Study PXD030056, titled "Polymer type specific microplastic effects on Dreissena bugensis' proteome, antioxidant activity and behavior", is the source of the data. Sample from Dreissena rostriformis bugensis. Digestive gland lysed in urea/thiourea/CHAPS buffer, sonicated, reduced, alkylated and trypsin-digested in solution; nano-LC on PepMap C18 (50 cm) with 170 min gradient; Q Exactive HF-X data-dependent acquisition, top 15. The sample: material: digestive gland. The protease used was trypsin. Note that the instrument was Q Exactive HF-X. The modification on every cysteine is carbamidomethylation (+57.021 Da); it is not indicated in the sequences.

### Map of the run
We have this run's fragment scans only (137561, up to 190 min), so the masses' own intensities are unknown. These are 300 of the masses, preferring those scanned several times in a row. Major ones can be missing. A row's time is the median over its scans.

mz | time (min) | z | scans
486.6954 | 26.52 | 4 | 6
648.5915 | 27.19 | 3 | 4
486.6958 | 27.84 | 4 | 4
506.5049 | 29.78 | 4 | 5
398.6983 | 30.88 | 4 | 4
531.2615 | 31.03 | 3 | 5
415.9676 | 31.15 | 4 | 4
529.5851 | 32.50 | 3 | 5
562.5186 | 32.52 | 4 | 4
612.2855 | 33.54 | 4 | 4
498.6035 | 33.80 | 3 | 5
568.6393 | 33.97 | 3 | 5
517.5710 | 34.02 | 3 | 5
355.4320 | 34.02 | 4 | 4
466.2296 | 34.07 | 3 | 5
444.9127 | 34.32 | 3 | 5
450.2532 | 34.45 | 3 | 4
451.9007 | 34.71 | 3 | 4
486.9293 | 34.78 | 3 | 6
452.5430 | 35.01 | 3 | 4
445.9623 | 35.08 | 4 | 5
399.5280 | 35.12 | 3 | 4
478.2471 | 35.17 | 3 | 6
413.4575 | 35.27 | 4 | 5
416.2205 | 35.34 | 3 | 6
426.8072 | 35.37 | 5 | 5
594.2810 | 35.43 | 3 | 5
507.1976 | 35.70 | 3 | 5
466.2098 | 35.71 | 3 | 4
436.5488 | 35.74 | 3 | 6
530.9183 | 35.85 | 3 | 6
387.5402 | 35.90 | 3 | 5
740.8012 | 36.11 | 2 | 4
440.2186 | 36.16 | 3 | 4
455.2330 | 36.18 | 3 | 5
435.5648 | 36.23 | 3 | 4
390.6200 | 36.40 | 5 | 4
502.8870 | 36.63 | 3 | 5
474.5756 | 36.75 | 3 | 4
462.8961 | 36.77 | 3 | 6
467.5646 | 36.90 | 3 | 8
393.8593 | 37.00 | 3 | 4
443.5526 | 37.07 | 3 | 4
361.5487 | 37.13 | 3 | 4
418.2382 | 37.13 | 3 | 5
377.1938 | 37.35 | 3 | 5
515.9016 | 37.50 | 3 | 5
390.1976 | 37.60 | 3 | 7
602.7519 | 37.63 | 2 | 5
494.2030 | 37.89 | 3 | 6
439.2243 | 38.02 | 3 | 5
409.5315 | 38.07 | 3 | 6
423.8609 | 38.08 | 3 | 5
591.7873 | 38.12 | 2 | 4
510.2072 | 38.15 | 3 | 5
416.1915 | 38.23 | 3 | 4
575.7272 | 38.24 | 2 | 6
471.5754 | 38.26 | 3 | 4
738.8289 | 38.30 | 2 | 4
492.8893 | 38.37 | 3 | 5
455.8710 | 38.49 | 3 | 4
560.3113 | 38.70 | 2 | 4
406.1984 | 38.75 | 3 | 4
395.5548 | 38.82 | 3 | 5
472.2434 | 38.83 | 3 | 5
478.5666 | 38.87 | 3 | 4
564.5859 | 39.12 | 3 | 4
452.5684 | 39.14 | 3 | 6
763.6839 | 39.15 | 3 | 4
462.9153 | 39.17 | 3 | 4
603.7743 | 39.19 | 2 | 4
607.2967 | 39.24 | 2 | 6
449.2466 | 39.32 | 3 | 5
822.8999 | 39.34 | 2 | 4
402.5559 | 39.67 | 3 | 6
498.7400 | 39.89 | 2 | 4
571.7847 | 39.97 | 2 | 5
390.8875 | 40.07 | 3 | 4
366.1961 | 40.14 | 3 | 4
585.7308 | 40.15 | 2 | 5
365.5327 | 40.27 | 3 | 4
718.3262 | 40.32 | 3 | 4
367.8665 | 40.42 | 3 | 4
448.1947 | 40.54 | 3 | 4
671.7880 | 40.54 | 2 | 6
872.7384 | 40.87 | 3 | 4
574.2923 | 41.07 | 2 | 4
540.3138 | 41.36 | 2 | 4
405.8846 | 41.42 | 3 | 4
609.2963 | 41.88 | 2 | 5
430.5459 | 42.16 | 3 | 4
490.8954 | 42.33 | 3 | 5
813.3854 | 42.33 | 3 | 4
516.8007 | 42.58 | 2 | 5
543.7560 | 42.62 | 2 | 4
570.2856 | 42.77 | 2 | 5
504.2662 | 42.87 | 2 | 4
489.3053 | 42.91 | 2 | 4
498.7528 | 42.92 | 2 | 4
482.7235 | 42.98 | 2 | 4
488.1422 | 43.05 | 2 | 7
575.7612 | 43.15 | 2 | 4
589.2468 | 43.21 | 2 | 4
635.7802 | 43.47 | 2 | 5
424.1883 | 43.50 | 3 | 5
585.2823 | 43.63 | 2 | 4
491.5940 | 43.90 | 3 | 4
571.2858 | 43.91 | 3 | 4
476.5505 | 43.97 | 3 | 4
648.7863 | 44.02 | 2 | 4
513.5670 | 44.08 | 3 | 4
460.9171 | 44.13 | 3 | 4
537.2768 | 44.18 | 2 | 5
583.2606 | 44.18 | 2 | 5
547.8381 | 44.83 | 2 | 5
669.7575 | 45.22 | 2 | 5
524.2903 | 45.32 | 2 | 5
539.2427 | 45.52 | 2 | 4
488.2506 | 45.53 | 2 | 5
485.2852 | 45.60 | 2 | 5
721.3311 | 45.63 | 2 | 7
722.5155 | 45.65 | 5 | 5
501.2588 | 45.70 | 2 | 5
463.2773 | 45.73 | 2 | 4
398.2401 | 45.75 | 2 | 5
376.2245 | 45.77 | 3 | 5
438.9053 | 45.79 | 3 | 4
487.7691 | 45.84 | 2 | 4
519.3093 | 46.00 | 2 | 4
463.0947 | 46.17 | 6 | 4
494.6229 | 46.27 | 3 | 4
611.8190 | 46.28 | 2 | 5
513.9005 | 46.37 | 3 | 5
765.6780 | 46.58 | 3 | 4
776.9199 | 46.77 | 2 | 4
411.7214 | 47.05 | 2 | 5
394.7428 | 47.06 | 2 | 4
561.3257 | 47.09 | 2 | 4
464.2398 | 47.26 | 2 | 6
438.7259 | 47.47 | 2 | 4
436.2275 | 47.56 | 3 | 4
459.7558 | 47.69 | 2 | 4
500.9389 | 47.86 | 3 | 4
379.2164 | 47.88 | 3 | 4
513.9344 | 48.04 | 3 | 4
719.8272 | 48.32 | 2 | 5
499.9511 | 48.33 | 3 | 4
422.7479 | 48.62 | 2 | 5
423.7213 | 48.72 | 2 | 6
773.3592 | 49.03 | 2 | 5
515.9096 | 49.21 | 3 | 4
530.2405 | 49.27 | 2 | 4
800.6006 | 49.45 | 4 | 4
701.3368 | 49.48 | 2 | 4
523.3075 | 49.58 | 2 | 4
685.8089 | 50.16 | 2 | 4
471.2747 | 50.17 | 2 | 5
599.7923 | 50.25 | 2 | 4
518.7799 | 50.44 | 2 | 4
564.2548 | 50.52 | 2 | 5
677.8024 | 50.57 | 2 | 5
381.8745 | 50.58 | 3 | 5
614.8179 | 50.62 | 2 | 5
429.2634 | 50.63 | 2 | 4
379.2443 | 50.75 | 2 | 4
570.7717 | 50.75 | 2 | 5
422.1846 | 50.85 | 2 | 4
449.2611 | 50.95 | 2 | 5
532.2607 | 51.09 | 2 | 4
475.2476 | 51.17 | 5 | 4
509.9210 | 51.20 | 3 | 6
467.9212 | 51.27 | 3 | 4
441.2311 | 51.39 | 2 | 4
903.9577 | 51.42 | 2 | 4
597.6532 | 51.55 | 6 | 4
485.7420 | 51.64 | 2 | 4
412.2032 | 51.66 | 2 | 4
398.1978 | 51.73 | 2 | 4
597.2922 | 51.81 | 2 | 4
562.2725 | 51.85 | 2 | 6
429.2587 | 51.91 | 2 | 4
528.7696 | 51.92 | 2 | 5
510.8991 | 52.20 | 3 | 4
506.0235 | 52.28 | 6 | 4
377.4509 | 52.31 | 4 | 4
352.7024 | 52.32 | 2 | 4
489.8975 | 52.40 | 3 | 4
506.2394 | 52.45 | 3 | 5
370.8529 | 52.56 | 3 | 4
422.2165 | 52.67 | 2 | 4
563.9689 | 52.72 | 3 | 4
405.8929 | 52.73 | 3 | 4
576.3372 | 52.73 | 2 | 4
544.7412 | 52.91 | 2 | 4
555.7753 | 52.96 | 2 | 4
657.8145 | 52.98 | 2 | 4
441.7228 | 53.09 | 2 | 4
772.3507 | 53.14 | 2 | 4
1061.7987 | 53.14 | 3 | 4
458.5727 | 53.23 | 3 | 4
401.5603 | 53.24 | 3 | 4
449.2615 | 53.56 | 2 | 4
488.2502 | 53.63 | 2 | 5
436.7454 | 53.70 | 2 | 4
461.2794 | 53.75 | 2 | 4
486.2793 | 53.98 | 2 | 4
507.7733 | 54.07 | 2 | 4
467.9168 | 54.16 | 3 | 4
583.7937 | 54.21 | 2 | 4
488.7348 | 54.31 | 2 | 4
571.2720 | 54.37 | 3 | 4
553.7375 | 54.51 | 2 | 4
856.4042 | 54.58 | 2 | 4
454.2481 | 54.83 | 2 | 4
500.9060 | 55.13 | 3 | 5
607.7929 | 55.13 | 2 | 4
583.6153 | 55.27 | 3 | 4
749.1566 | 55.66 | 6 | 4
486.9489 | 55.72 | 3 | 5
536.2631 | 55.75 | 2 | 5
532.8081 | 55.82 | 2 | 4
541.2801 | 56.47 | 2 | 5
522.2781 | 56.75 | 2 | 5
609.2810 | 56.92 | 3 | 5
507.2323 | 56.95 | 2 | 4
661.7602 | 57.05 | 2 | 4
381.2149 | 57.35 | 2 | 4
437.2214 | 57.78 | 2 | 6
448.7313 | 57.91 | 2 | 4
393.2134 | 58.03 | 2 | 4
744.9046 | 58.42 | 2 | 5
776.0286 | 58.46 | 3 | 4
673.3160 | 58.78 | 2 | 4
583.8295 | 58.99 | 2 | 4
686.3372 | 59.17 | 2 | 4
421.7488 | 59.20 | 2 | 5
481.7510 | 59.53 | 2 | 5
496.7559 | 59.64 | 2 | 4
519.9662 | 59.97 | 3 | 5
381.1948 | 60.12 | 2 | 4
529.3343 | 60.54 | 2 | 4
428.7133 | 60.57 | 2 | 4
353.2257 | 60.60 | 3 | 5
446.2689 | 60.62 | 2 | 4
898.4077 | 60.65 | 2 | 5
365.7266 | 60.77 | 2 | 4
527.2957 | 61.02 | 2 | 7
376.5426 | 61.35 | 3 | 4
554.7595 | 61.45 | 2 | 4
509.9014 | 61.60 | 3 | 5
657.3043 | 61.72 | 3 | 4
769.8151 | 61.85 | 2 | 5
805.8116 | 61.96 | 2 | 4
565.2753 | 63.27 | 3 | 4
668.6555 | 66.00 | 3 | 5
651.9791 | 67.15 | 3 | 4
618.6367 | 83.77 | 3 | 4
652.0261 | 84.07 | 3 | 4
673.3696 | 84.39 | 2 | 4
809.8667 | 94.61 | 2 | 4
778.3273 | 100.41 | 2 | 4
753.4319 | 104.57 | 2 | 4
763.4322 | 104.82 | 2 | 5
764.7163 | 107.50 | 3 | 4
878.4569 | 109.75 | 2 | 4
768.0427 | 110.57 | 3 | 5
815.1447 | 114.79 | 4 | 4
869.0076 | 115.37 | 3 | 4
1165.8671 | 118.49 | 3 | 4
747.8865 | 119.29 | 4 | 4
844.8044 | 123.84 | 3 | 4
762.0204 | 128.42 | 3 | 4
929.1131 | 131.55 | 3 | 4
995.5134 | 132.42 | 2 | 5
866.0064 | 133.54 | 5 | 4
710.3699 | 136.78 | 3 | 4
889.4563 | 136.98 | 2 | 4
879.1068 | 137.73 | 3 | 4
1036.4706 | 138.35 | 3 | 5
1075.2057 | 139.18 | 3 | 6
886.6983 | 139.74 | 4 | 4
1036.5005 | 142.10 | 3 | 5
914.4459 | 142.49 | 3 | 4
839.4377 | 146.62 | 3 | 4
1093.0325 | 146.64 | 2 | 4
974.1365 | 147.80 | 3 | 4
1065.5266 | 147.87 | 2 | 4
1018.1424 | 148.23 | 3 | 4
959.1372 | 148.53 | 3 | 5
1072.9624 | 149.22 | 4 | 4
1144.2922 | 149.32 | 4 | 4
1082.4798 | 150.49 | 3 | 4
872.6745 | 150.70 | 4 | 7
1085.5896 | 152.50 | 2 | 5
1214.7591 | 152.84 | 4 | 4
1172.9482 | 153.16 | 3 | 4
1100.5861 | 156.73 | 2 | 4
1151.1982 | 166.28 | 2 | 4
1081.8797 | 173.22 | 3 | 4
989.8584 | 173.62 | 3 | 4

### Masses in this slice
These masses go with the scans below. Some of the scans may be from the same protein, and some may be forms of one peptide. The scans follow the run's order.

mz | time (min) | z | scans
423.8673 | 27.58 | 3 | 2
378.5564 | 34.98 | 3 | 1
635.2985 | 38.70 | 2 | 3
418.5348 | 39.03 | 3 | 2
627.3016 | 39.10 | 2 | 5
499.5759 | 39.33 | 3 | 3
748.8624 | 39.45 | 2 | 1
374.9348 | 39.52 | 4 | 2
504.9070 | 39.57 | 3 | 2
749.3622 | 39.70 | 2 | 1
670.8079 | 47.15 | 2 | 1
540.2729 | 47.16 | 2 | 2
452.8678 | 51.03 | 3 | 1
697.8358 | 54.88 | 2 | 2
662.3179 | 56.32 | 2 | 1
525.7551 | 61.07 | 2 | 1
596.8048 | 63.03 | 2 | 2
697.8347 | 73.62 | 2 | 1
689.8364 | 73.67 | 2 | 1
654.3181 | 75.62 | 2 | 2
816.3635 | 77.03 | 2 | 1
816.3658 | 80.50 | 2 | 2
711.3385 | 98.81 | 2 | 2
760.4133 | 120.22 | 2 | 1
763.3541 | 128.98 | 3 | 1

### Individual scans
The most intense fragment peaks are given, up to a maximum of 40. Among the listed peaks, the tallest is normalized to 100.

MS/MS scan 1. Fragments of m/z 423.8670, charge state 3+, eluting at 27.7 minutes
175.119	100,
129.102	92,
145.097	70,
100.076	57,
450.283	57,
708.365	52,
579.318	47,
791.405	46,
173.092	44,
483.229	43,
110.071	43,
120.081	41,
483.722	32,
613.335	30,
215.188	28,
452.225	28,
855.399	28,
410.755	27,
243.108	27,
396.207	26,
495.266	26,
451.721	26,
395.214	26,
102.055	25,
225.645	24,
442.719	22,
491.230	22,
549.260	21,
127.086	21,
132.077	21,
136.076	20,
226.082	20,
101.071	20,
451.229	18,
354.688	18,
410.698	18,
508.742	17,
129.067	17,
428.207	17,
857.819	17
Peak annotations:
mz,ion
175.119,y1
145.097,a2
450.283,y3
708.365,y5
579.318,y4
791.405,y6-CH4SO
173.092,b2
483.229,y7-H2O(2+)
120.081,imm F
483.722,y7-NH3(2+)
855.399,y6
243.108,int NQ
396.207,y6-CH4SO(2+)
102.055,imm E
225.645,y3(2+)
549.260,y8(2+)
101.071,imm Q
354.688,y5(2+)
428.207,y6(2+)
Match: ATNQM(ox)EEFKR (99%)
Protein: Catalase (DPMN_042143, A0A9D4HWP6, Dreissena polymorpha)

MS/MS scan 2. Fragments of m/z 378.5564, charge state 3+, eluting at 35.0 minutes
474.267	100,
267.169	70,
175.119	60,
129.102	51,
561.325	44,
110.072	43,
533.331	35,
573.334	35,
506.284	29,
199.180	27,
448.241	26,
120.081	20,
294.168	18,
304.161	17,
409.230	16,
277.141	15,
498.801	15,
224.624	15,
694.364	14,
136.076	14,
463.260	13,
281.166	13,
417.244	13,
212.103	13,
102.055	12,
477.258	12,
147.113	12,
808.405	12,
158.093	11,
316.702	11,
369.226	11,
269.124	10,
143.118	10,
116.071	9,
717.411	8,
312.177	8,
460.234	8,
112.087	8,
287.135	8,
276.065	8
Peak annotations:
mz,ion
474.267,y4
175.119,y1
561.325,b5
110.072,imm H
533.331,a5
573.334,y5
448.241,b4
294.168,b2
304.161,y2
277.141,b2-NH3
498.801,y9(2+)
224.624,b4(2+)
281.166,b5(2+)
417.244,y3
102.055,imm E
158.093,y1-NH3
717.411,b7
112.087,imm R-NH3
287.135,y2-NH3
Match: HRPGIVGIER (99%)
Protein: Vacuolar protein-sorting-associated protein 36 (DPMN_117245, A0A9D4KQ50, Dreissena polymorpha)

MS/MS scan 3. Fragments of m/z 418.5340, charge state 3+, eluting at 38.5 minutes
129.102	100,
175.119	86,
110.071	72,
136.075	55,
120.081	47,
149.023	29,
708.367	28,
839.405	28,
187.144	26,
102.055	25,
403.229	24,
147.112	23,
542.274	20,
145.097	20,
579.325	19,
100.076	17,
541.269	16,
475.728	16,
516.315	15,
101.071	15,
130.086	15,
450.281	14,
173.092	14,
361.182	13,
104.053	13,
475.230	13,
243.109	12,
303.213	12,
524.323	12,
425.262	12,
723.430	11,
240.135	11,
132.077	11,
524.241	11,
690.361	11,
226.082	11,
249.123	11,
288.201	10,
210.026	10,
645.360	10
Compared with scan 1, the neutral mass is about 16.00 Da lighter. Shared peaks include scan 1's b2, y1, y3, y4 and y5. Moved by the same mass: that scan's y6 to 839.405.
Peak annotations:
mz,ion
175.119,y1
120.081,imm F
708.367,y5
839.405,y6
102.055,imm E
145.097,a2
579.325,y4
475.728,y7-NH3(2+)
101.071,imm Q
450.281,y3
173.092,b2
104.053,imm M
475.230,y7-H2O(2+)
303.213,y2
690.361,y5-H2O
Match: ATNQMEEFKR (99%)
Protein: Catalase (DPMN_042143, A0A9D4HWP6, Dreissena polymorpha)

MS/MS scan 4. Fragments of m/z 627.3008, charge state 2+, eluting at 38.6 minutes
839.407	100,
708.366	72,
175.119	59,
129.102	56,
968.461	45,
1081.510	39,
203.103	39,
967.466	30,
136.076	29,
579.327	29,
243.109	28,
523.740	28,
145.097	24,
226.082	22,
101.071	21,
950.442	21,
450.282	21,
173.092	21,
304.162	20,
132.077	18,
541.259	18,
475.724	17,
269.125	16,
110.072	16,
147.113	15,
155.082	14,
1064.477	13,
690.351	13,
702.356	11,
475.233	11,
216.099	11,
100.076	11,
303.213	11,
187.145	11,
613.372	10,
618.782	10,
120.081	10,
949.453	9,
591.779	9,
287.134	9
The same neutral mass as scan 3, at another charge and at about the same time. Shared peaks include that scan's b2, y1, y2, y3, y4, y5 and y6.
Peak annotations:
mz,ion
839.407,y6
708.366,y5
175.119,y1
1081.510,y8
967.466,y7
579.327,y4
243.109,int NQ
145.097,a2
101.071,imm Q
950.442,y7-NH3
450.282,y3
173.092,b2
541.259,y8(2+)
475.724,y7-NH3(2+)
269.125,b3-H2O
155.082,b2-H2O
1064.477,y8-NH3
690.351,y5-H2O
475.233,y7-H2O(2+)
216.099,int TN
303.213,y2
618.782,prec-NH3(2+)
120.081,imm F
949.453,y7-H2O
591.779,y9(2+)
287.134,b3
Match: ATNQMEEFKR (99%)
Protein: Catalase (DPMN_042143, A0A9D4HWP6, Dreissena polymorpha)

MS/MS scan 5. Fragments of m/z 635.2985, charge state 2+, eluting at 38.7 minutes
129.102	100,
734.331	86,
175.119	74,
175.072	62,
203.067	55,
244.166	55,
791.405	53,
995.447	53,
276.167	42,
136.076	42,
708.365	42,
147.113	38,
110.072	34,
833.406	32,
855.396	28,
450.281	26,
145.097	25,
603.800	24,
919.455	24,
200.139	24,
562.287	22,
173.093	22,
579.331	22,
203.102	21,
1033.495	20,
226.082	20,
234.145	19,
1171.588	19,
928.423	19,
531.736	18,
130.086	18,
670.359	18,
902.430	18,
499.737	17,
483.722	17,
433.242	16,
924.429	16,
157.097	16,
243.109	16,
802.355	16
Same neutral mass as scan 1, in a different charge state, but 11 min later. Recurring here: that scan's b2, y1, y3, y4, y5 and y6.
Peak annotations:
mz,ion
175.119,y1
791.405,y6-CH4SO
708.365,y5
855.396,y6
450.281,y3
145.097,a2
173.093,b2
579.331,y4
483.722,y7-NH3(2+)
Match: ATNQM(ox)EEFKR (99%)
Protein: Catalase (DPMN_042143, A0A9D4HWP6, Dreissena polymorpha)

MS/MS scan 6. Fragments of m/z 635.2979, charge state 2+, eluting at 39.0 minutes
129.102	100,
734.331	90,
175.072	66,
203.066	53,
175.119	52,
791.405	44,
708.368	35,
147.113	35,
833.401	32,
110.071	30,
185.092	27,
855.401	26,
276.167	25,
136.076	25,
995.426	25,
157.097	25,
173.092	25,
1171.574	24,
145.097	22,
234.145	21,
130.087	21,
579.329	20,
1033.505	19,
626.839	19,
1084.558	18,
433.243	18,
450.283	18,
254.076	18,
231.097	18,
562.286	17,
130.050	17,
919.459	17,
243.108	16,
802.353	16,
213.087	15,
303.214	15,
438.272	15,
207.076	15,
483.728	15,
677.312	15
The same precursor as scan 5 and at about the same time. The peaks in common include that scan's b2, y1, y3, y4, y5 and y6.
Peak annotations:
mz,ion
175.119,y1
791.405,y6-CH4SO
708.368,y5
855.401,y6
173.092,b2
145.097,a2
579.329,y4
1033.505,y8-CH4SO
450.283,y3
919.459,y7-CH4SO
303.214,y2
Match: ATNQM(ox)EEFKR (99%)
Protein: Catalase (DPMN_042143, A0A9D4HWP6, Dreissena polymorpha)

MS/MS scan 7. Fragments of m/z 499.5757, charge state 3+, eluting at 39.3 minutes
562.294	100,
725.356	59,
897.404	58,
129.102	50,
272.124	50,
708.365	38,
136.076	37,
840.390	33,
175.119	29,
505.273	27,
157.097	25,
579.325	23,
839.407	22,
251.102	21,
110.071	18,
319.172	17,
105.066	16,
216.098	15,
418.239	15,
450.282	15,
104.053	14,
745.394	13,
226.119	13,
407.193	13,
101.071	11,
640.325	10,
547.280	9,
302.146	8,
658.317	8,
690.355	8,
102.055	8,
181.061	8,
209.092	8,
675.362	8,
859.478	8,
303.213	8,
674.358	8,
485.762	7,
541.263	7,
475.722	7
Against scan 4, this peptide measures about 243.12 Da heavier. The peaks in common include scan 4's y1, y2, y3, y4, y5, y6 and y8(2+).
Peak annotations:
mz,ion
562.294,y4-NH3
708.365,y5
175.119,y1
579.325,y4
839.407,y6
450.282,y3
104.053,imm M
226.119,b2-H2O
101.071,imm Q
658.317,b6
690.355,y5-H2O
102.055,imm E
303.213,y2
541.263,y8(2+)
475.722,y7-NH3(2+)
Match: DKATNQMEEFKR (98%)
Protein: Catalase (DPMN_042143, A0A9D4HWP6, Dreissena polymorpha)
Probable co-eluting peptide: VGDYGSVSGR (2+, m/z 498.74): b2 157.097, b3 272.124, y3 319.172, y4 418.239, y5 505.273, y7 725.356, y9 897.404

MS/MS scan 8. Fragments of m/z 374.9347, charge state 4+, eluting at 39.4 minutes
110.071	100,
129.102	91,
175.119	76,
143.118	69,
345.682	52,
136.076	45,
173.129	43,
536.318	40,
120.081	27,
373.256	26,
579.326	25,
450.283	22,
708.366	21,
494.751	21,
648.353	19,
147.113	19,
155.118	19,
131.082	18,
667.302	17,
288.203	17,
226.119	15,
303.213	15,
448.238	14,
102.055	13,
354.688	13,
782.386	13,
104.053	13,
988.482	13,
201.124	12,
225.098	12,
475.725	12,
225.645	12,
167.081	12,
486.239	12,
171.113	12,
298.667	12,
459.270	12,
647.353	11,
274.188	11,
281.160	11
Same neutral mass as scan 7, at another charge and at about the same time. The peaks in common include scan 7's y1, y2, y3, y4 and y5.
Peak annotations:
mz,ion
175.119,y1
345.682,y5-H2O(2+)
120.081,imm F
579.326,y4
450.283,y3
708.366,y5
226.119,b2-H2O
303.213,y2
102.055,imm E
354.688,y5(2+)
104.053,imm M
475.725,y7-NH3(2+)
225.645,y3(2+)
281.160,y4-H2O(2+)
Match: DKATNQMEEFKR (90%)
Protein: Catalase (DPMN_042143, A0A9D4HWP6, Dreissena polymorpha)

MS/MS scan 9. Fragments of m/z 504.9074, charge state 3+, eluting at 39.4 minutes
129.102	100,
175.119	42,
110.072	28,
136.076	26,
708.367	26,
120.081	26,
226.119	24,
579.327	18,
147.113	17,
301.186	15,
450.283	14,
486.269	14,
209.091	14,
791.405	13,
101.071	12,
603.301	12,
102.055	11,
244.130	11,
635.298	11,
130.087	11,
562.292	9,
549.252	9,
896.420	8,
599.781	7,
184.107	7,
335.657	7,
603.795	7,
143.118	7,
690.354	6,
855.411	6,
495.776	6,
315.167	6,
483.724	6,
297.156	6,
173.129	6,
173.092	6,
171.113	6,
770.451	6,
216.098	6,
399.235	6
Against scan 8, the neutral mass is about 15.99 Da heavier. Shared peaks include that scan's y1, y3, y4 and y5.
Peak annotations:
mz,ion
175.119,y1
708.367,y5
120.081,imm F
226.119,b2-H2O
579.327,y4
301.186,int KAT
450.283,y3
791.405,y6-CH4SO
101.071,imm Q
603.301,y10-CH4SO(2+)
102.055,imm E
244.130,b2
635.298,y10(2+)
549.252,y8(2+)
599.781,y9(2+)
690.354,y5-H2O
855.411,y6
315.167,b3
483.724,y7-NH3(2+)
297.156,b3-H2O
Match: DKATNQM(ox)EEFKR (99%)
Protein: Catalase (DPMN_042143, A0A9D4HWP6, Dreissena polymorpha)

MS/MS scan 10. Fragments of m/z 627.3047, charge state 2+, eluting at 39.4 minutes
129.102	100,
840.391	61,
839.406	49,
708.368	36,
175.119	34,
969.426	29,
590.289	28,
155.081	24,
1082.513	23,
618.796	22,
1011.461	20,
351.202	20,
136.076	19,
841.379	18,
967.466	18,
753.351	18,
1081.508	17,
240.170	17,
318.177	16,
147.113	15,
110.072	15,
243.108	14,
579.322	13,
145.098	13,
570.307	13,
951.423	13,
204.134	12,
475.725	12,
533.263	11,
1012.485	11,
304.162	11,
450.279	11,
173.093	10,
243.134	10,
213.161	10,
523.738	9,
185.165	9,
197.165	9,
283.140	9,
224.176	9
Same precursor as scan 4. Shared peaks include scan 4's b2, y1, y3, y4, y5, y6, y7 and y8.
Peak annotations:
mz,ion
839.406,y6
708.368,y5
175.119,y1
155.081,b2-H2O
1082.513,y8 13C
967.466,y7
1081.508,y8
579.322,y4
145.098,a2
475.725,y7-NH3(2+)
450.279,y3
173.093,b2
Match: ATNQMEEFKR (90%)
Protein: Catalase (DPMN_042143, A0A9D4HWP6, Dreissena polymorpha)

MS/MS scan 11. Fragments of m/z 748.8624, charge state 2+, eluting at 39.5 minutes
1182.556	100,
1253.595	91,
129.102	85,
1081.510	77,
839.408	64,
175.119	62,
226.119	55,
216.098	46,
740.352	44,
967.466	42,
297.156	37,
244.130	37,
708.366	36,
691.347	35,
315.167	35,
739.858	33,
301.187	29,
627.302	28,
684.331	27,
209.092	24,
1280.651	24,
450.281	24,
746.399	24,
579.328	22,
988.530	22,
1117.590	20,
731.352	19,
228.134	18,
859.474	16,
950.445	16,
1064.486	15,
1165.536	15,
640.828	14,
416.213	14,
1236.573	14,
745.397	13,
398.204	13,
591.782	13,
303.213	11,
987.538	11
The same neutral mass as scan 8, in a different charge state and at about the same time. Shared peaks include that scan's y1, y2, y3, y4 and y5.
Peak annotations:
mz,ion
1182.556,y9
1253.595,y10
1081.510,y8
839.408,y6
175.119,y1
226.119,b2-H2O
216.098,int TN
740.352,prec-NH3(2+)
967.466,y7
297.156,b3-H2O
244.130,b2
708.366,y5
691.347,y11(2+)
315.167,b3
739.858,prec-H2O(2+)
301.187,int KAT
627.302,y10(2+)
450.281,y3
579.328,y4
950.445,y7-NH3
1064.486,y8-NH3
1165.536,y9-NH3
416.213,b4
1236.573,y10-NH3
398.204,b4-H2O
591.782,y9(2+)
303.213,y2
Match: DKATNQMEEFKR (99%)
Protein: Catalase (DPMN_042143, A0A9D4HWP6, Dreissena polymorpha)

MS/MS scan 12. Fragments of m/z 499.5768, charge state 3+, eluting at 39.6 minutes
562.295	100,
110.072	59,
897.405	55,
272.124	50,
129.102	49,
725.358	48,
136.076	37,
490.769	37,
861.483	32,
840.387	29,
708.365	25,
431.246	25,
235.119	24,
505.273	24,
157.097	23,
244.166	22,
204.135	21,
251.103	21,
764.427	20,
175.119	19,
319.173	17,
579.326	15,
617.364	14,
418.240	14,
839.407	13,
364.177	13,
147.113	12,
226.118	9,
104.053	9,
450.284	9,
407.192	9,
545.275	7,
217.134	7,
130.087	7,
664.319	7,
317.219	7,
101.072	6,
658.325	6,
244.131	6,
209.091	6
The same neutral mass as scan 8, in a different charge state and at about the same time. The peaks in common include that scan's y1, y3, y4 and y5.
Peak annotations:
mz,ion
562.295,y4-NH3
708.365,y5
175.119,y1
579.326,y4
839.407,y6
226.118,b2-H2O
104.053,imm M
450.284,y3
217.134,y3-NH3(2+)
101.072,imm Q
658.325,b6
244.131,b2
Match: DKATNQMEEFKR (99%)
Protein: Catalase (DPMN_042143, A0A9D4HWP6, Dreissena polymorpha)
Probable co-eluting peptide: VGDYGSVSGR (2+, m/z 498.74): b2 157.097, b3 272.124, y3 319.173, y4 418.240, y5 505.273, y7 725.358, y8 840.387, y9 897.405

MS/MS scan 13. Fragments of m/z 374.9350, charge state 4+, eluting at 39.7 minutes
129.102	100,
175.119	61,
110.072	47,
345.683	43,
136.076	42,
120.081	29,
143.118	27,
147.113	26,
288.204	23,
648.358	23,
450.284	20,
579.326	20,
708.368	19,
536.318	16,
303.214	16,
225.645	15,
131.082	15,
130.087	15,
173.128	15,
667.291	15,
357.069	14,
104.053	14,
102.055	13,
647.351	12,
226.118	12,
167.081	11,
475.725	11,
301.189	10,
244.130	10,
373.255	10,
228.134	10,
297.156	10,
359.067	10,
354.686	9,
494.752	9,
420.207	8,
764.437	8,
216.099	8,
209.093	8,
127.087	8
Same neutral mass as scan 11, in a different charge state and at about the same time. Shared peaks include that scan's b2, y1, y2, y3, y4 and y5.
Peak annotations:
mz,ion
175.119,y1
345.683,y5-H2O(2+)
120.081,imm F
450.284,y3
579.326,y4
708.368,y5
303.214,y2
225.645,y3(2+)
104.053,imm M
102.055,imm E
226.118,b2-H2O
475.725,y7-NH3(2+)
301.189,int KAT
244.130,b2
297.156,b3-H2O
354.686,y5(2+)
420.207,y6(2+)
Match: DKATNQMEEFKR (99%)
Protein: Catalase (DPMN_042143, A0A9D4HWP6, Dreissena polymorpha)

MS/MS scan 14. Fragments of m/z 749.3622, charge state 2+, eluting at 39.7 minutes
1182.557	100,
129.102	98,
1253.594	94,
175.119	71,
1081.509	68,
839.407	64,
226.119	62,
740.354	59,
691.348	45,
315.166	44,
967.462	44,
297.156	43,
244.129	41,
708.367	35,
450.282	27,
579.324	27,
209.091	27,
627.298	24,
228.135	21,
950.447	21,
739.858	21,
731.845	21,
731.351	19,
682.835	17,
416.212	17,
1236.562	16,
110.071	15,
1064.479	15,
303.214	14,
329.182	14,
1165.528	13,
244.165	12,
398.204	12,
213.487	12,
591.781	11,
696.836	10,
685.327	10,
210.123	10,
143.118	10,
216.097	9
Peak annotations:
mz,ion
1182.557,y9
1253.594,y10
175.119,y1
1081.509,y8
839.407,y6
226.119,b2-H2O
740.354,prec-NH3(2+)
691.348,y11(2+)
315.166,b3
967.462,y7
297.156,b3-H2O
244.129,b2
708.367,y5
450.282,y3
579.324,y4
627.298,y10(2+)
950.447,y7-NH3
739.858,prec-H2O(2+)
682.835,y11-NH3(2+)
416.212,b4
1236.562,y10-NH3
1064.479,y8-NH3
303.214,y2
1165.528,y9-NH3
398.204,b4-H2O
591.781,y9(2+)
216.097,int TN
Match: DKATNQMEEFKR selected as M+1 (99%)
Protein: Catalase (DPMN_042143, A0A9D4HWP6, Dreissena polymorpha)

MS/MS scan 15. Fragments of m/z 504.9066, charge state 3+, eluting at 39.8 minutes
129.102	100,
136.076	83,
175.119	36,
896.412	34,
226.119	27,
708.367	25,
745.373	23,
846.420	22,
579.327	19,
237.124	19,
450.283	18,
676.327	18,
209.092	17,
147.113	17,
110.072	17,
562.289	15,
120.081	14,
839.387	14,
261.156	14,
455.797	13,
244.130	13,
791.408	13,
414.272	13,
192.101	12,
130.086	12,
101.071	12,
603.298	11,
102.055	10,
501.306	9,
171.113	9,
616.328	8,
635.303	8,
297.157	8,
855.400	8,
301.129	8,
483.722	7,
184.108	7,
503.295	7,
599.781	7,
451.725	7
The same precursor as scan 9 and at about the same time. The peaks in common include scan 9's b2, y1, y3, y4, y5, y6, y9(2+) and y10(2+).
Peak annotations:
mz,ion
175.119,y1
226.119,b2-H2O
708.367,y5
579.327,y4
450.283,y3
120.081,imm F
244.130,b2
791.408,y6-CH4SO
101.071,imm Q
603.298,y10-CH4SO(2+)
102.055,imm E
635.303,y10(2+)
297.157,b3-H2O
855.400,y6
483.722,y7-NH3(2+)
599.781,y9(2+)
Match: DKATNQM(ox)EEFKR (99%)
Protein: Catalase (DPMN_042143, A0A9D4HWP6, Dreissena polymorpha)

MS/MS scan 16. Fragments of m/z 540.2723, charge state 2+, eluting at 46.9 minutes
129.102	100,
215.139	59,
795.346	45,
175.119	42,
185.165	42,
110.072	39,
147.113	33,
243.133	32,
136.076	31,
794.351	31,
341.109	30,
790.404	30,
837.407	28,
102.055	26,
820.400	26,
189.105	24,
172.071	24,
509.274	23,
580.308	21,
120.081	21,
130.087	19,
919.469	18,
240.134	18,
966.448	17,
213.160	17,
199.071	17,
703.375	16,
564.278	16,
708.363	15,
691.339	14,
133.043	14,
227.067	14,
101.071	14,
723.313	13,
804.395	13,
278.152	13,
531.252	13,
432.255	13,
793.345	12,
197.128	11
Peak annotations:
mz,ion
129.102,y1-H2O
215.139,a2
147.113,y1
243.133,b2
837.407,y8
102.055,imm E
509.274,y5
580.308,y6
120.081,imm F
130.087,y1-NH3
966.448,y9
708.363,y7
691.339,y7-NH3
101.071,imm Q
Match: LEEQASGFAK (99%)
Protein: Vacuolar protein-sorting-associated protein 36 (DPMN_117245, A0A9D4KQ50, Dreissena polymorpha)

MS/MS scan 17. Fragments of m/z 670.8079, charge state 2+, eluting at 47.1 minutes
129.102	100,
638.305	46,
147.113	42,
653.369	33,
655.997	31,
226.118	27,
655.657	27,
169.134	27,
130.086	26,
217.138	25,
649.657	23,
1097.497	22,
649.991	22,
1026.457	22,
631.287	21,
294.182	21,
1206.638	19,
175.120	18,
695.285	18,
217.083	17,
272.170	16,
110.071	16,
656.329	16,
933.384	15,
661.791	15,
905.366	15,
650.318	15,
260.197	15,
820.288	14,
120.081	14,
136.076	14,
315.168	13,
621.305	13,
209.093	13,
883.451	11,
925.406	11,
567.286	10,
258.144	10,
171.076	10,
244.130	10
Relative to scan 11, this peptide measures about 156.11 Da lighter. Recurring here: that scan's b2 and b3. Moved by the same mass: that scan's y8 to 925.406 (y7 here), y9 to 1026.457 (y8 here), y10 to 1097.497 (y9 here).
Peak annotations:
mz,ion
129.102,y1-H2O
147.113,y1
226.118,b2-H2O
130.086,y1-NH3
1097.497,y9
1026.457,y8
294.182,y2
120.081,imm F
315.168,b3
925.406,y7
244.130,b2
Match: DKATNQMEEFK (99%)
Protein: Catalase (DPMN_042143, A0A9D4HWP6, Dreissena polymorpha)

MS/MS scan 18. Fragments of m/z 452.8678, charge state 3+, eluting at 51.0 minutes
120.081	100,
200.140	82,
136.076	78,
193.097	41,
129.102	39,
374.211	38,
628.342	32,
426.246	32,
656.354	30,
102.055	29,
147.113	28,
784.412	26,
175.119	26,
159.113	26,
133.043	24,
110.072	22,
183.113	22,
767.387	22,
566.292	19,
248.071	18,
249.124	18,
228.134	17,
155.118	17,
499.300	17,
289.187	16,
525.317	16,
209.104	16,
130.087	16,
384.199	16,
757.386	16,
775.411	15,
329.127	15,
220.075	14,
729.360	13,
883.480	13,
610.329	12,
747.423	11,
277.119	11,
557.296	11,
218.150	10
Peak annotations:
mz,ion
120.081,imm F
136.076,imm Y
193.097,a2
129.102,y1-H2O
102.055,imm E
147.113,y1
133.043,imm C(cam)
110.072,imm H
130.087,y1-NH3
Match: GYFECTHDVTK (45%)
Protein: a variant or close relative of Catalase (DPMN_042143, A0A9D4HWP6, Dreissena polymorpha), if the peptide is right

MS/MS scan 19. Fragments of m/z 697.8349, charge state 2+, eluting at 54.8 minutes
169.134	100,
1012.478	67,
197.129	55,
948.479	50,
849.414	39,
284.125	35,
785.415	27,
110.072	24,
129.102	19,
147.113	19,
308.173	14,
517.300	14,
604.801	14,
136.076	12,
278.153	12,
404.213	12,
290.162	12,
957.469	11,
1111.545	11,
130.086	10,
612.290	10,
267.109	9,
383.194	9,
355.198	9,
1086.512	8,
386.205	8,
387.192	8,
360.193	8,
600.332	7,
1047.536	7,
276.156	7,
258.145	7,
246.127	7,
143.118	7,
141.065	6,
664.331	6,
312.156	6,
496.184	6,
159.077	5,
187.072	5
Peak annotations:
mz,ion
169.134,int PV-CO
1012.478,y8
197.129,int PV
948.479,y8-CH4SO
849.414,y7
284.125,b3
785.415,y7-CH4SO
129.102,y1-H2O
147.113,y1
517.300,y4
604.801,y10(2+)
136.076,imm Y
404.213,y3
1111.545,y9
130.086,y1-NH3
383.194,b4
355.198,a4
386.205,y3-H2O
387.192,y3-NH3
360.193,int PVY
600.332,y5-CH4SO
276.156,y2
258.145,y2-H2O
664.331,y5
312.156,int DPV
496.184,int YGQM(ox)
159.077,a2
187.072,b2
Match: ADPVYGQM(ox)IQEK (99%)
Protein: a variant or close relative of Catalase (DPMN_042143, A0A9D4HWP6, Dreissena polymorpha)

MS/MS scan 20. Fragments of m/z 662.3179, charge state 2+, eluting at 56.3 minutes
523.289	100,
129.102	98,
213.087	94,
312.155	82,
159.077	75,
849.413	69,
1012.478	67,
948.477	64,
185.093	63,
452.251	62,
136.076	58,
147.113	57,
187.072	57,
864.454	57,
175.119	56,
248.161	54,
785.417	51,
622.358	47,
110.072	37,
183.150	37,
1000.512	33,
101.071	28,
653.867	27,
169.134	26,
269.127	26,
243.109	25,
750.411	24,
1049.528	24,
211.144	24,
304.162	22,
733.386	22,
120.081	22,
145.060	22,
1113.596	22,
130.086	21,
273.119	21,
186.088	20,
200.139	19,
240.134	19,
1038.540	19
Compared with scan 19, this peptide measures about 71.03 Da lighter. The peaks in common include scan 19's y1, y7 and y8. Shifted by that mass: that scan's b3 to 213.087 (b2 here), b4 to 312.155 (b3 here).
Peak annotations:
mz,ion
129.102,y1-H2O
213.087,b2
312.155,b3
849.413,y7
1012.478,y8
948.477,y8-CH4SO
185.093,a2
136.076,imm Y
147.113,y1
785.417,y7-CH4SO
101.071,imm Q
130.086,y1-NH3
Match: DPVYGQM(ox)IQEK (70%)
Protein: a variant or close relative of Catalase (DPMN_042143, A0A9D4HWP6, Dreissena polymorpha), if the peptide is right

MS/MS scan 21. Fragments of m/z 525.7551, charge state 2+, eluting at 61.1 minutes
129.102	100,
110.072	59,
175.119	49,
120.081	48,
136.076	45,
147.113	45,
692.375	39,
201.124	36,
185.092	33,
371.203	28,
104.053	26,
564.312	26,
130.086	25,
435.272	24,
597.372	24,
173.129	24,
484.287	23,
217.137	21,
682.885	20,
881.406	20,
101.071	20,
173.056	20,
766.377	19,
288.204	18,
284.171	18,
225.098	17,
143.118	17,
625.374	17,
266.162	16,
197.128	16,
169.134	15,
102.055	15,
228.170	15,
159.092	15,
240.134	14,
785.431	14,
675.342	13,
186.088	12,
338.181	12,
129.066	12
Peak annotations:
mz,ion
175.119,y1
120.081,imm F
692.375,y5
564.312,y4
435.272,y3
101.071,imm Q
173.056,b2
288.204,y2
102.055,imm E
675.342,y5-NH3
338.181,y5-NH3(2+)
Match: DGGQQEFLR selected as M+1 (99%)
Protein: Vacuolar protein-sorting-associated protein 36 (DPMN_117245, A0A9D4KQ50, Dreissena polymorpha)

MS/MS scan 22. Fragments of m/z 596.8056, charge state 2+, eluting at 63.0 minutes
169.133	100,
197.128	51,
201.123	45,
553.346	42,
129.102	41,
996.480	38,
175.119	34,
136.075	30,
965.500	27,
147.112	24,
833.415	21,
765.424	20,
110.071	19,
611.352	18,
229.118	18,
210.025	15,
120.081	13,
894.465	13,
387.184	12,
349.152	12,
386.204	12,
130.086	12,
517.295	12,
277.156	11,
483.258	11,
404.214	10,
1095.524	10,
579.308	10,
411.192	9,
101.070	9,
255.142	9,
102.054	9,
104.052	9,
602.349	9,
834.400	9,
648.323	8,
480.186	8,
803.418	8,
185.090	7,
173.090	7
Compared with scan 19, the neutral mass is about 202.06 Da lighter. Recurring here: that scan's y1, y3 and y4.
Peak annotations:
mz,ion
169.133,a2
197.128,b2
129.102,y1-H2O
996.480,y8
136.075,imm Y
147.112,y1
833.415,y7
387.184,y3-NH3
349.152,int YGQ
386.204,y3-H2O
130.086,y1-NH3
517.295,y4
404.214,y3
101.070,imm Q
102.054,imm E
104.052,imm M
480.186,int YGQM
Match: PVYGQMIQEK (99%)
Protein: a variant or close relative of Catalase (DPMN_042143, A0A9D4HWP6, Dreissena polymorpha)

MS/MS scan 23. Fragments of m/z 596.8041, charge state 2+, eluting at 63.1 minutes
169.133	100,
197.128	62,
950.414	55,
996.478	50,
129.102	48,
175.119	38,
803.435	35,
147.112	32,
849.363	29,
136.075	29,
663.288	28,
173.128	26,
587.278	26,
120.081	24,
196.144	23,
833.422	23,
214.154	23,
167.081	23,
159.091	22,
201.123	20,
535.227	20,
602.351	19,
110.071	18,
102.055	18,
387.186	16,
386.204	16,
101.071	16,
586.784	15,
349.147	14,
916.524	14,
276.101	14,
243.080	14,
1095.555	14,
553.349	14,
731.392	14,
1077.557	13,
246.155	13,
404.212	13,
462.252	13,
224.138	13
Same precursor as scan 22 and at about the same time. Recurring here: that scan's b2, y1, y3, y7 and y8.
Peak annotations:
mz,ion
169.133,a2
197.128,b2
996.478,y8
129.102,y1-H2O
147.112,y1
136.075,imm Y
833.422,y7
102.055,imm E
387.186,y3-NH3
386.204,y3-H2O
101.071,imm Q
349.147,int YGQ
1095.555,y9
404.212,y3
Match: PVYGQMIQEK (99%)
Protein: a variant or close relative of Catalase (DPMN_042143, A0A9D4HWP6, Dreissena polymorpha)

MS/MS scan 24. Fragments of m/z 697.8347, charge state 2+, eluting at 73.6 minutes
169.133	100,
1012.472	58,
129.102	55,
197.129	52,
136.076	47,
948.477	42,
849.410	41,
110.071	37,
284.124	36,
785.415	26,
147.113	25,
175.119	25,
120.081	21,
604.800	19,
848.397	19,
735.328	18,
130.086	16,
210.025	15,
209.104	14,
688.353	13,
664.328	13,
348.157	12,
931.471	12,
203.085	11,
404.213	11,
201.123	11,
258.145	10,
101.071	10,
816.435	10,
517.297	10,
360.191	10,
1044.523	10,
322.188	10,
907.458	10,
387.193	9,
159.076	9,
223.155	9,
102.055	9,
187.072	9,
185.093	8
The same precursor as scan 19, but 19 min later. Shared peaks include scan 19's b3, y1, y3, y4, y5, y7, y8 and y10(2+).
Peak annotations:
mz,ion
1012.472,y8
129.102,y1-H2O
136.076,imm Y
948.477,y8-CH4SO
849.410,y7
284.124,b3
785.415,y7-CH4SO
147.113,y1
604.800,y10(2+)
130.086,y1-NH3
664.328,y5
404.213,y3
258.145,y2-H2O
101.071,imm Q
517.297,y4
360.191,int PVY
159.076,a2
102.055,imm E
187.072,b2
Match: ADPVYGQM(ox)IQEK (99%)
Protein: a variant or close relative of Catalase (DPMN_042143, A0A9D4HWP6, Dreissena polymorpha)

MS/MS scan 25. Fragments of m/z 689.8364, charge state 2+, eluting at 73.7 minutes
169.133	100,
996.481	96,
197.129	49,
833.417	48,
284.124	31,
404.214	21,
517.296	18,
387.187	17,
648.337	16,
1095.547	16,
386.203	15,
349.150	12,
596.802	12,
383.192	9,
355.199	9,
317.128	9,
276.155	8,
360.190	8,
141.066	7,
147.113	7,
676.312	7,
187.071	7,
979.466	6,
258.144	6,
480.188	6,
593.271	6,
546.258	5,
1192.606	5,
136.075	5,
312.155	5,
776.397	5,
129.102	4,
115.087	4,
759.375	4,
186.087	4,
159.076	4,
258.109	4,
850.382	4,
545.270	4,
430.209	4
Against scan 24, this peptide measures about 16.00 Da lighter. Shared peaks include scan 24's b2, b3, y1, y3 and y4. Moved by the same mass, divided by the ion's charge: scan 24's y5 to 648.337, y7 to 833.417, y8 to 996.481, y10(2+) to 596.802.
Peak annotations:
mz,ion
169.133,int PV-CO
996.481,y8
197.129,int PV
833.417,y7
284.124,b3
404.214,y3
517.296,y4
387.187,y3-NH3
648.337,y5
1095.547,y9
386.203,y3-H2O
349.150,int YGQ
596.802,y10(2+)
383.192,b4
355.199,a4
317.128,int GQM
276.155,y2
360.190,int PVY
147.113,y1
676.312,int PVYGQM
187.071,b2
258.144,y2-H2O
480.188,int YGQM
546.258,b5
1192.606,y10
136.075,imm Y
312.155,int DPV
776.397,y6
129.102,y1-H2O
759.375,y6-NH3
186.087,int GQ
159.076,a2
258.109,int QE
545.270,int PVYGQ
430.209,int GQMI
Match: ADPVYGQMIQEK (99%)
Protein: a variant or close relative of Catalase (DPMN_042143, A0A9D4HWP6, Dreissena polymorpha)

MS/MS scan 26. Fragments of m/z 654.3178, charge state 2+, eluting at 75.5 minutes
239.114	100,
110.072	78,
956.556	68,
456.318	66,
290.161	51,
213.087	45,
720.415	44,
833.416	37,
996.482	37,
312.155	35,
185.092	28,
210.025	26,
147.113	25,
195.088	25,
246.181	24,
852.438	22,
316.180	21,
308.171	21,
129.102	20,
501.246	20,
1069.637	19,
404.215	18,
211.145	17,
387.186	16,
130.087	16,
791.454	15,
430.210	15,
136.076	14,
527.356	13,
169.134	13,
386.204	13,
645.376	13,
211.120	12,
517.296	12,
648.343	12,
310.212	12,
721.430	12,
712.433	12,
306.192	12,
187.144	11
Relative to scan 25, this peptide measures about 71.04 Da lighter. Shared peaks include scan 25's y1, y3, y4, y5, y7 and y8. Moved by the same mass: that scan's b3 to 213.087 (b2 here), b4 to 312.155 (b3 here).
Peak annotations:
mz,ion
213.087,b2
833.416,y7
996.482,y8
312.155,b3
185.092,a2
147.113,y1
129.102,y1-H2O
501.246,int QMIQ
404.215,y3
387.186,y3-NH3
130.087,y1-NH3
430.210,int GQMI
136.076,imm Y
386.204,y3-H2O
517.296,y4
648.343,y5
Match: DPVYGQMIQEK (99%)
Protein: a variant or close relative of Catalase (DPMN_042143, A0A9D4HWP6, Dreissena polymorpha)

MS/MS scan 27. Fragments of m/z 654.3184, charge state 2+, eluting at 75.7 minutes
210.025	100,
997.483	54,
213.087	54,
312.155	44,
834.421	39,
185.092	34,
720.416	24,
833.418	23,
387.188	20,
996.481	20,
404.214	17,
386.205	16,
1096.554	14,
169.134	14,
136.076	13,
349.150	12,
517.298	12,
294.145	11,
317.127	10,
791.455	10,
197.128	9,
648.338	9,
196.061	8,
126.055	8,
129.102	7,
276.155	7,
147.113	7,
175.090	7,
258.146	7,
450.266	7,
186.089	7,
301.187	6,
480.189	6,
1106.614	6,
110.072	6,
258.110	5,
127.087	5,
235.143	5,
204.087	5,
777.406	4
Same precursor as scan 26 and at about the same time. The peaks in common include scan 26's b2, b3, y1, y3, y4, y5, y7 and y8.
Peak annotations:
mz,ion
213.087,b2
312.155,b3
185.092,a2
833.418,y7
387.188,y3-NH3
996.481,y8
404.214,y3
386.205,y3-H2O
169.134,int PV-CO
136.076,imm Y
349.150,int YGQ
517.298,y4
294.145,b3-H2O
317.127,int GQM
197.128,int PV
648.338,y5
129.102,y1-H2O
276.155,y2
147.113,y1
258.146,y2-H2O
186.089,int GQ
480.189,int YGQM
258.110,int QE
Match: DPVYGQMIQEK (99%)
Protein: a variant or close relative of Catalase (DPMN_042143, A0A9D4HWP6, Dreissena polymorpha)

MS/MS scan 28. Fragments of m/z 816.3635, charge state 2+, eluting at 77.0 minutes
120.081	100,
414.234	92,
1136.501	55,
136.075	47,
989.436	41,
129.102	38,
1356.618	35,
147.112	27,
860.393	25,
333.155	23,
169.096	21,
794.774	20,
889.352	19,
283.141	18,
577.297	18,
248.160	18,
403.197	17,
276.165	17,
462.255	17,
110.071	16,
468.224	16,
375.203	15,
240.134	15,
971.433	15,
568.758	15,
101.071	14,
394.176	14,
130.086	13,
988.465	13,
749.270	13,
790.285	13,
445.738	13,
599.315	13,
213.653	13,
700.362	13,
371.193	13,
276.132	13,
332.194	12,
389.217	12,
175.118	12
Peak annotations:
mz,ion
120.081,imm F
1136.501,y9
136.075,imm Y
989.436,y8
129.102,y1-H2O
147.112,y1
860.393,y7
333.155,b4
248.160,y2
462.255,y4
110.071,imm H
971.433,y8-H2O
568.758,y9(2+)
101.071,a2
130.086,y1-NH3
599.315,y5
700.362,y6
276.132,b3
Match: GAFGYFECTHDVTK (99%)
Protein: a variant or close relative of Catalase (DPMN_042143, A0A9D4HWP6, Dreissena polymorpha)

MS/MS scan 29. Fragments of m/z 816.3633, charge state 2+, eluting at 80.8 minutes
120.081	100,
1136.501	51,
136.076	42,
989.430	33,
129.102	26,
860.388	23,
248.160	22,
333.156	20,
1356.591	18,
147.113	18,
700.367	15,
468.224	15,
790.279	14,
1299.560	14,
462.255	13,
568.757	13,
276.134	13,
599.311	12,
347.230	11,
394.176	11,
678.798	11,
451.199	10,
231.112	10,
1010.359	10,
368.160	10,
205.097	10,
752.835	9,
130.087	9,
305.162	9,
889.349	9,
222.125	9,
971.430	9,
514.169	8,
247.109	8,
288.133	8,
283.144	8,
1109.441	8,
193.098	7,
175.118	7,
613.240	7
Same precursor as scan 28, but 4 min later. The peaks in common include that scan's y2, y4, y5, y6, y7, y8, y9 and y9(2+).
Peak annotations:
mz,ion
120.081,imm F
1136.501,y9
136.076,imm Y
989.430,y8
129.102,y1-H2O
860.388,y7
248.160,y2
333.156,b4
1356.591,y11
147.113,y1
700.367,y6
1299.560,y10
462.255,y4
568.757,y9(2+)
276.134,b3
599.311,y5
347.230,y3
678.798,y11(2+)
368.160,int FGY
205.097,int FG
130.087,y1-NH3
305.162,a4
971.430,y8-H2O
514.169,int CTHD
Match: GAFGYFECTHDVTK (99%)
Protein: a variant or close relative of Catalase (DPMN_042143, A0A9D4HWP6, Dreissena polymorpha)

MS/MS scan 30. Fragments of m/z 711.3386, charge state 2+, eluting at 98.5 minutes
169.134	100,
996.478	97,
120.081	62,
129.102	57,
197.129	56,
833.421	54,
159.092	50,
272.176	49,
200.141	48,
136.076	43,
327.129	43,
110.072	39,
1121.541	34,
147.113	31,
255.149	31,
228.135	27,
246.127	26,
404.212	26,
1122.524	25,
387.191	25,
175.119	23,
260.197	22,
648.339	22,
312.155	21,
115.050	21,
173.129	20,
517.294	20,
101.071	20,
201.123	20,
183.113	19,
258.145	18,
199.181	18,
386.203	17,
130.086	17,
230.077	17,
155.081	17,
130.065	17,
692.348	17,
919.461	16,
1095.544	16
Relative to scan 25, the neutral mass is about 43.00 Da heavier. Shared peaks include scan 25's y1, y3, y4, y5, y7, y8 and y9. Shifted by that mass: scan 25's b2 to 230.077, b3 to 327.129.
Peak annotations:
mz,ion
996.478,y8
129.102,y1-H2O
833.421,y7
136.076,imm Y
327.129,b3
147.113,y1
404.212,y3
387.191,y3-NH3
648.339,y5
312.155,int DPV
115.050,b1
517.294,y4
101.071,imm Q
258.145,y2-H2O
386.203,y3-H2O
130.086,y1-NH3
230.077,b2
1095.544,y9
Match: (carb)-ADPVYGQMIQEK (85%)
Protein: a variant or close relative of Catalase (DPMN_042143, A0A9D4HWP6, Dreissena polymorpha)

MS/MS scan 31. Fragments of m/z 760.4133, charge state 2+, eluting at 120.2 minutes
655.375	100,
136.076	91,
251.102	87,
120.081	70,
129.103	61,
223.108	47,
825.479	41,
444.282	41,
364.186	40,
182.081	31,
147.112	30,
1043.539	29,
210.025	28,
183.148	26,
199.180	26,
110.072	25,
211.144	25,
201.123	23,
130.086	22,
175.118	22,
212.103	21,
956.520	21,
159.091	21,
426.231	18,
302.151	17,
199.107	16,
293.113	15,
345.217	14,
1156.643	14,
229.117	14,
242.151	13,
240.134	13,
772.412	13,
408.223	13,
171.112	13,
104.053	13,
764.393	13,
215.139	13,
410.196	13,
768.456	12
Peak annotations:
mz,ion
655.375,y6
136.076,imm Y
251.102,b2
129.103,y1-H2O
223.108,a2
825.479,y8
444.282,y4
364.186,b3
147.112,y1
183.148,int IP-CO
211.144,int IP
201.123,int LS
130.086,y1-NH3
212.103,int PN
956.520,y9
302.151,int MGI
1156.643,y11
408.223,int PNPV
171.112,int GI
104.053,imm M
768.456,y7
Match: SYLLSMGIPNPVTK (99%)
Protein: Vacuolar protein-sorting-associated protein 36 (DPMN_117245, A0A9D4KQ50, Dreissena polymorpha)

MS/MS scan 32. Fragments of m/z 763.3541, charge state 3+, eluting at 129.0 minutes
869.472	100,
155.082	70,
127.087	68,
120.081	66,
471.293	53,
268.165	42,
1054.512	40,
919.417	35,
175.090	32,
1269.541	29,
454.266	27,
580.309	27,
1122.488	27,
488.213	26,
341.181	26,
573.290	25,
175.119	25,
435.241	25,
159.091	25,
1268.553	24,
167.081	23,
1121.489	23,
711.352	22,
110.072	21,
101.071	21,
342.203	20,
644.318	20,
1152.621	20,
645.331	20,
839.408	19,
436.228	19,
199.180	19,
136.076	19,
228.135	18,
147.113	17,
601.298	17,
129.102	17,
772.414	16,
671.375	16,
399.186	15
Peak annotations:
mz,ion
120.081,imm F
573.290,y4
175.119,y1
110.072,imm H
101.071,imm Q
644.318,y5
436.228,y3
136.076,imm Y
Match: GTLLMQDFVYTDEMAHFNR (55%)
Protein: a variant or close relative of Catalase (DPMN_042143, A0A9D4HWP6, Dreissena polymorpha), if the peptide is right

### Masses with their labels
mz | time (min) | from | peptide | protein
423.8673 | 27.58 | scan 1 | ATNQM(ox)EEFKR | Catalase (A0A9D4HWP6)
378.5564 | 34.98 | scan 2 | HRPGIVGIER | Vacuolar protein-sorting-associated protein 36 (A0A9D4KQ50)
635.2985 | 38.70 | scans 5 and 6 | ATNQM(ox)EEFKR | Catalase (A0A9D4HWP6)
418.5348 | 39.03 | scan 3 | ATNQMEEFKR | Catalase (A0A9D4HWP6)
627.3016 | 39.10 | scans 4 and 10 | ATNQMEEFKR | Catalase (A0A9D4HWP6)
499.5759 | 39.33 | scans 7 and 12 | DKATNQMEEFKR | Catalase (A0A9D4HWP6)
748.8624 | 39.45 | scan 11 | DKATNQMEEFKR | Catalase (A0A9D4HWP6)
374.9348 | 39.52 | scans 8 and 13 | DKATNQMEEFKR | Catalase (A0A9D4HWP6)
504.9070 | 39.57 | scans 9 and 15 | DKATNQM(ox)EEFKR | Catalase (A0A9D4HWP6)
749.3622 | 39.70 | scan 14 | DKATNQMEEFKR selected as M+1 | Catalase (A0A9D4HWP6)
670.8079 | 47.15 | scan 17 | DKATNQMEEFK | Catalase (A0A9D4HWP6)
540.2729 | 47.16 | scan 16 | LEEQASGFAK | Vacuolar protein-sorting-associated protein 36 (A0A9D4KQ50)
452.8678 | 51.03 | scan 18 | GYFECTHDVTK (only a guess) | a variant or close relative of Catalase (A0A9D4HWP6), if the peptide is right
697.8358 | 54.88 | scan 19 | ADPVYGQM(ox)IQEK | a variant or close relative of Catalase (A0A9D4HWP6)
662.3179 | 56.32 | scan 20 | DPVYGQM(ox)IQEK (uncertain) | a variant or close relative of Catalase (A0A9D4HWP6), if the peptide is right
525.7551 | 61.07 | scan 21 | DGGQQEFLR selected as M+1 | Vacuolar protein-sorting-associated protein 36 (A0A9D4KQ50)
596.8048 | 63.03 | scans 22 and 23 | PVYGQMIQEK | a variant or close relative of Catalase (A0A9D4HWP6)
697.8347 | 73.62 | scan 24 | ADPVYGQM(ox)IQEK | a variant or close relative of Catalase (A0A9D4HWP6)
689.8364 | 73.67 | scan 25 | ADPVYGQMIQEK | a variant or close relative of Catalase (A0A9D4HWP6)
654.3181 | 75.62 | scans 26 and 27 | DPVYGQMIQEK | a variant or close relative of Catalase (A0A9D4HWP6)
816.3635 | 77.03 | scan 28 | GAFGYFECTHDVTK | a variant or close relative of Catalase (A0A9D4HWP6)
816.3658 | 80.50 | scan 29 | GAFGYFECTHDVTK | a variant or close relative of Catalase (A0A9D4HWP6)
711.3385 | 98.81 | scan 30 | (carb)-ADPVYGQMIQEK | a variant or close relative of Catalase (A0A9D4HWP6)
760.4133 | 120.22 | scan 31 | SYLLSMGIPNPVTK | Vacuolar protein-sorting-associated protein 36 (A0A9D4KQ50)
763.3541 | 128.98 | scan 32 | GTLLMQDFVYTDEMAHFNR (uncertain) | a variant or close relative of Catalase (A0A9D4HWP6), if the peptide is right

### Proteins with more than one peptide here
- Scans 1, 3, 4, 5, 6, 7, 8, 9, 10, 11, 12, 13, 14, 15, 17, 19, 22, 23, 24, 25, 26, 27, 28, 29 and 30: 7 peptides of Catalase (DPMN_042143, A0A9D4HWP6, Dreissena polymorpha) or of its close relatives. Scans 18, 20 and 32 may belong here too.
- Scans 2, 16, 21 and 31: 4 peptides of Vacuolar protein-sorting-associated protein 36 (DPMN_117245, A0A9D4KQ50, Dreissena polymorpha). These scans cover residues 69-78, 112-120, 152-161 and 219-232 of its 386 residues.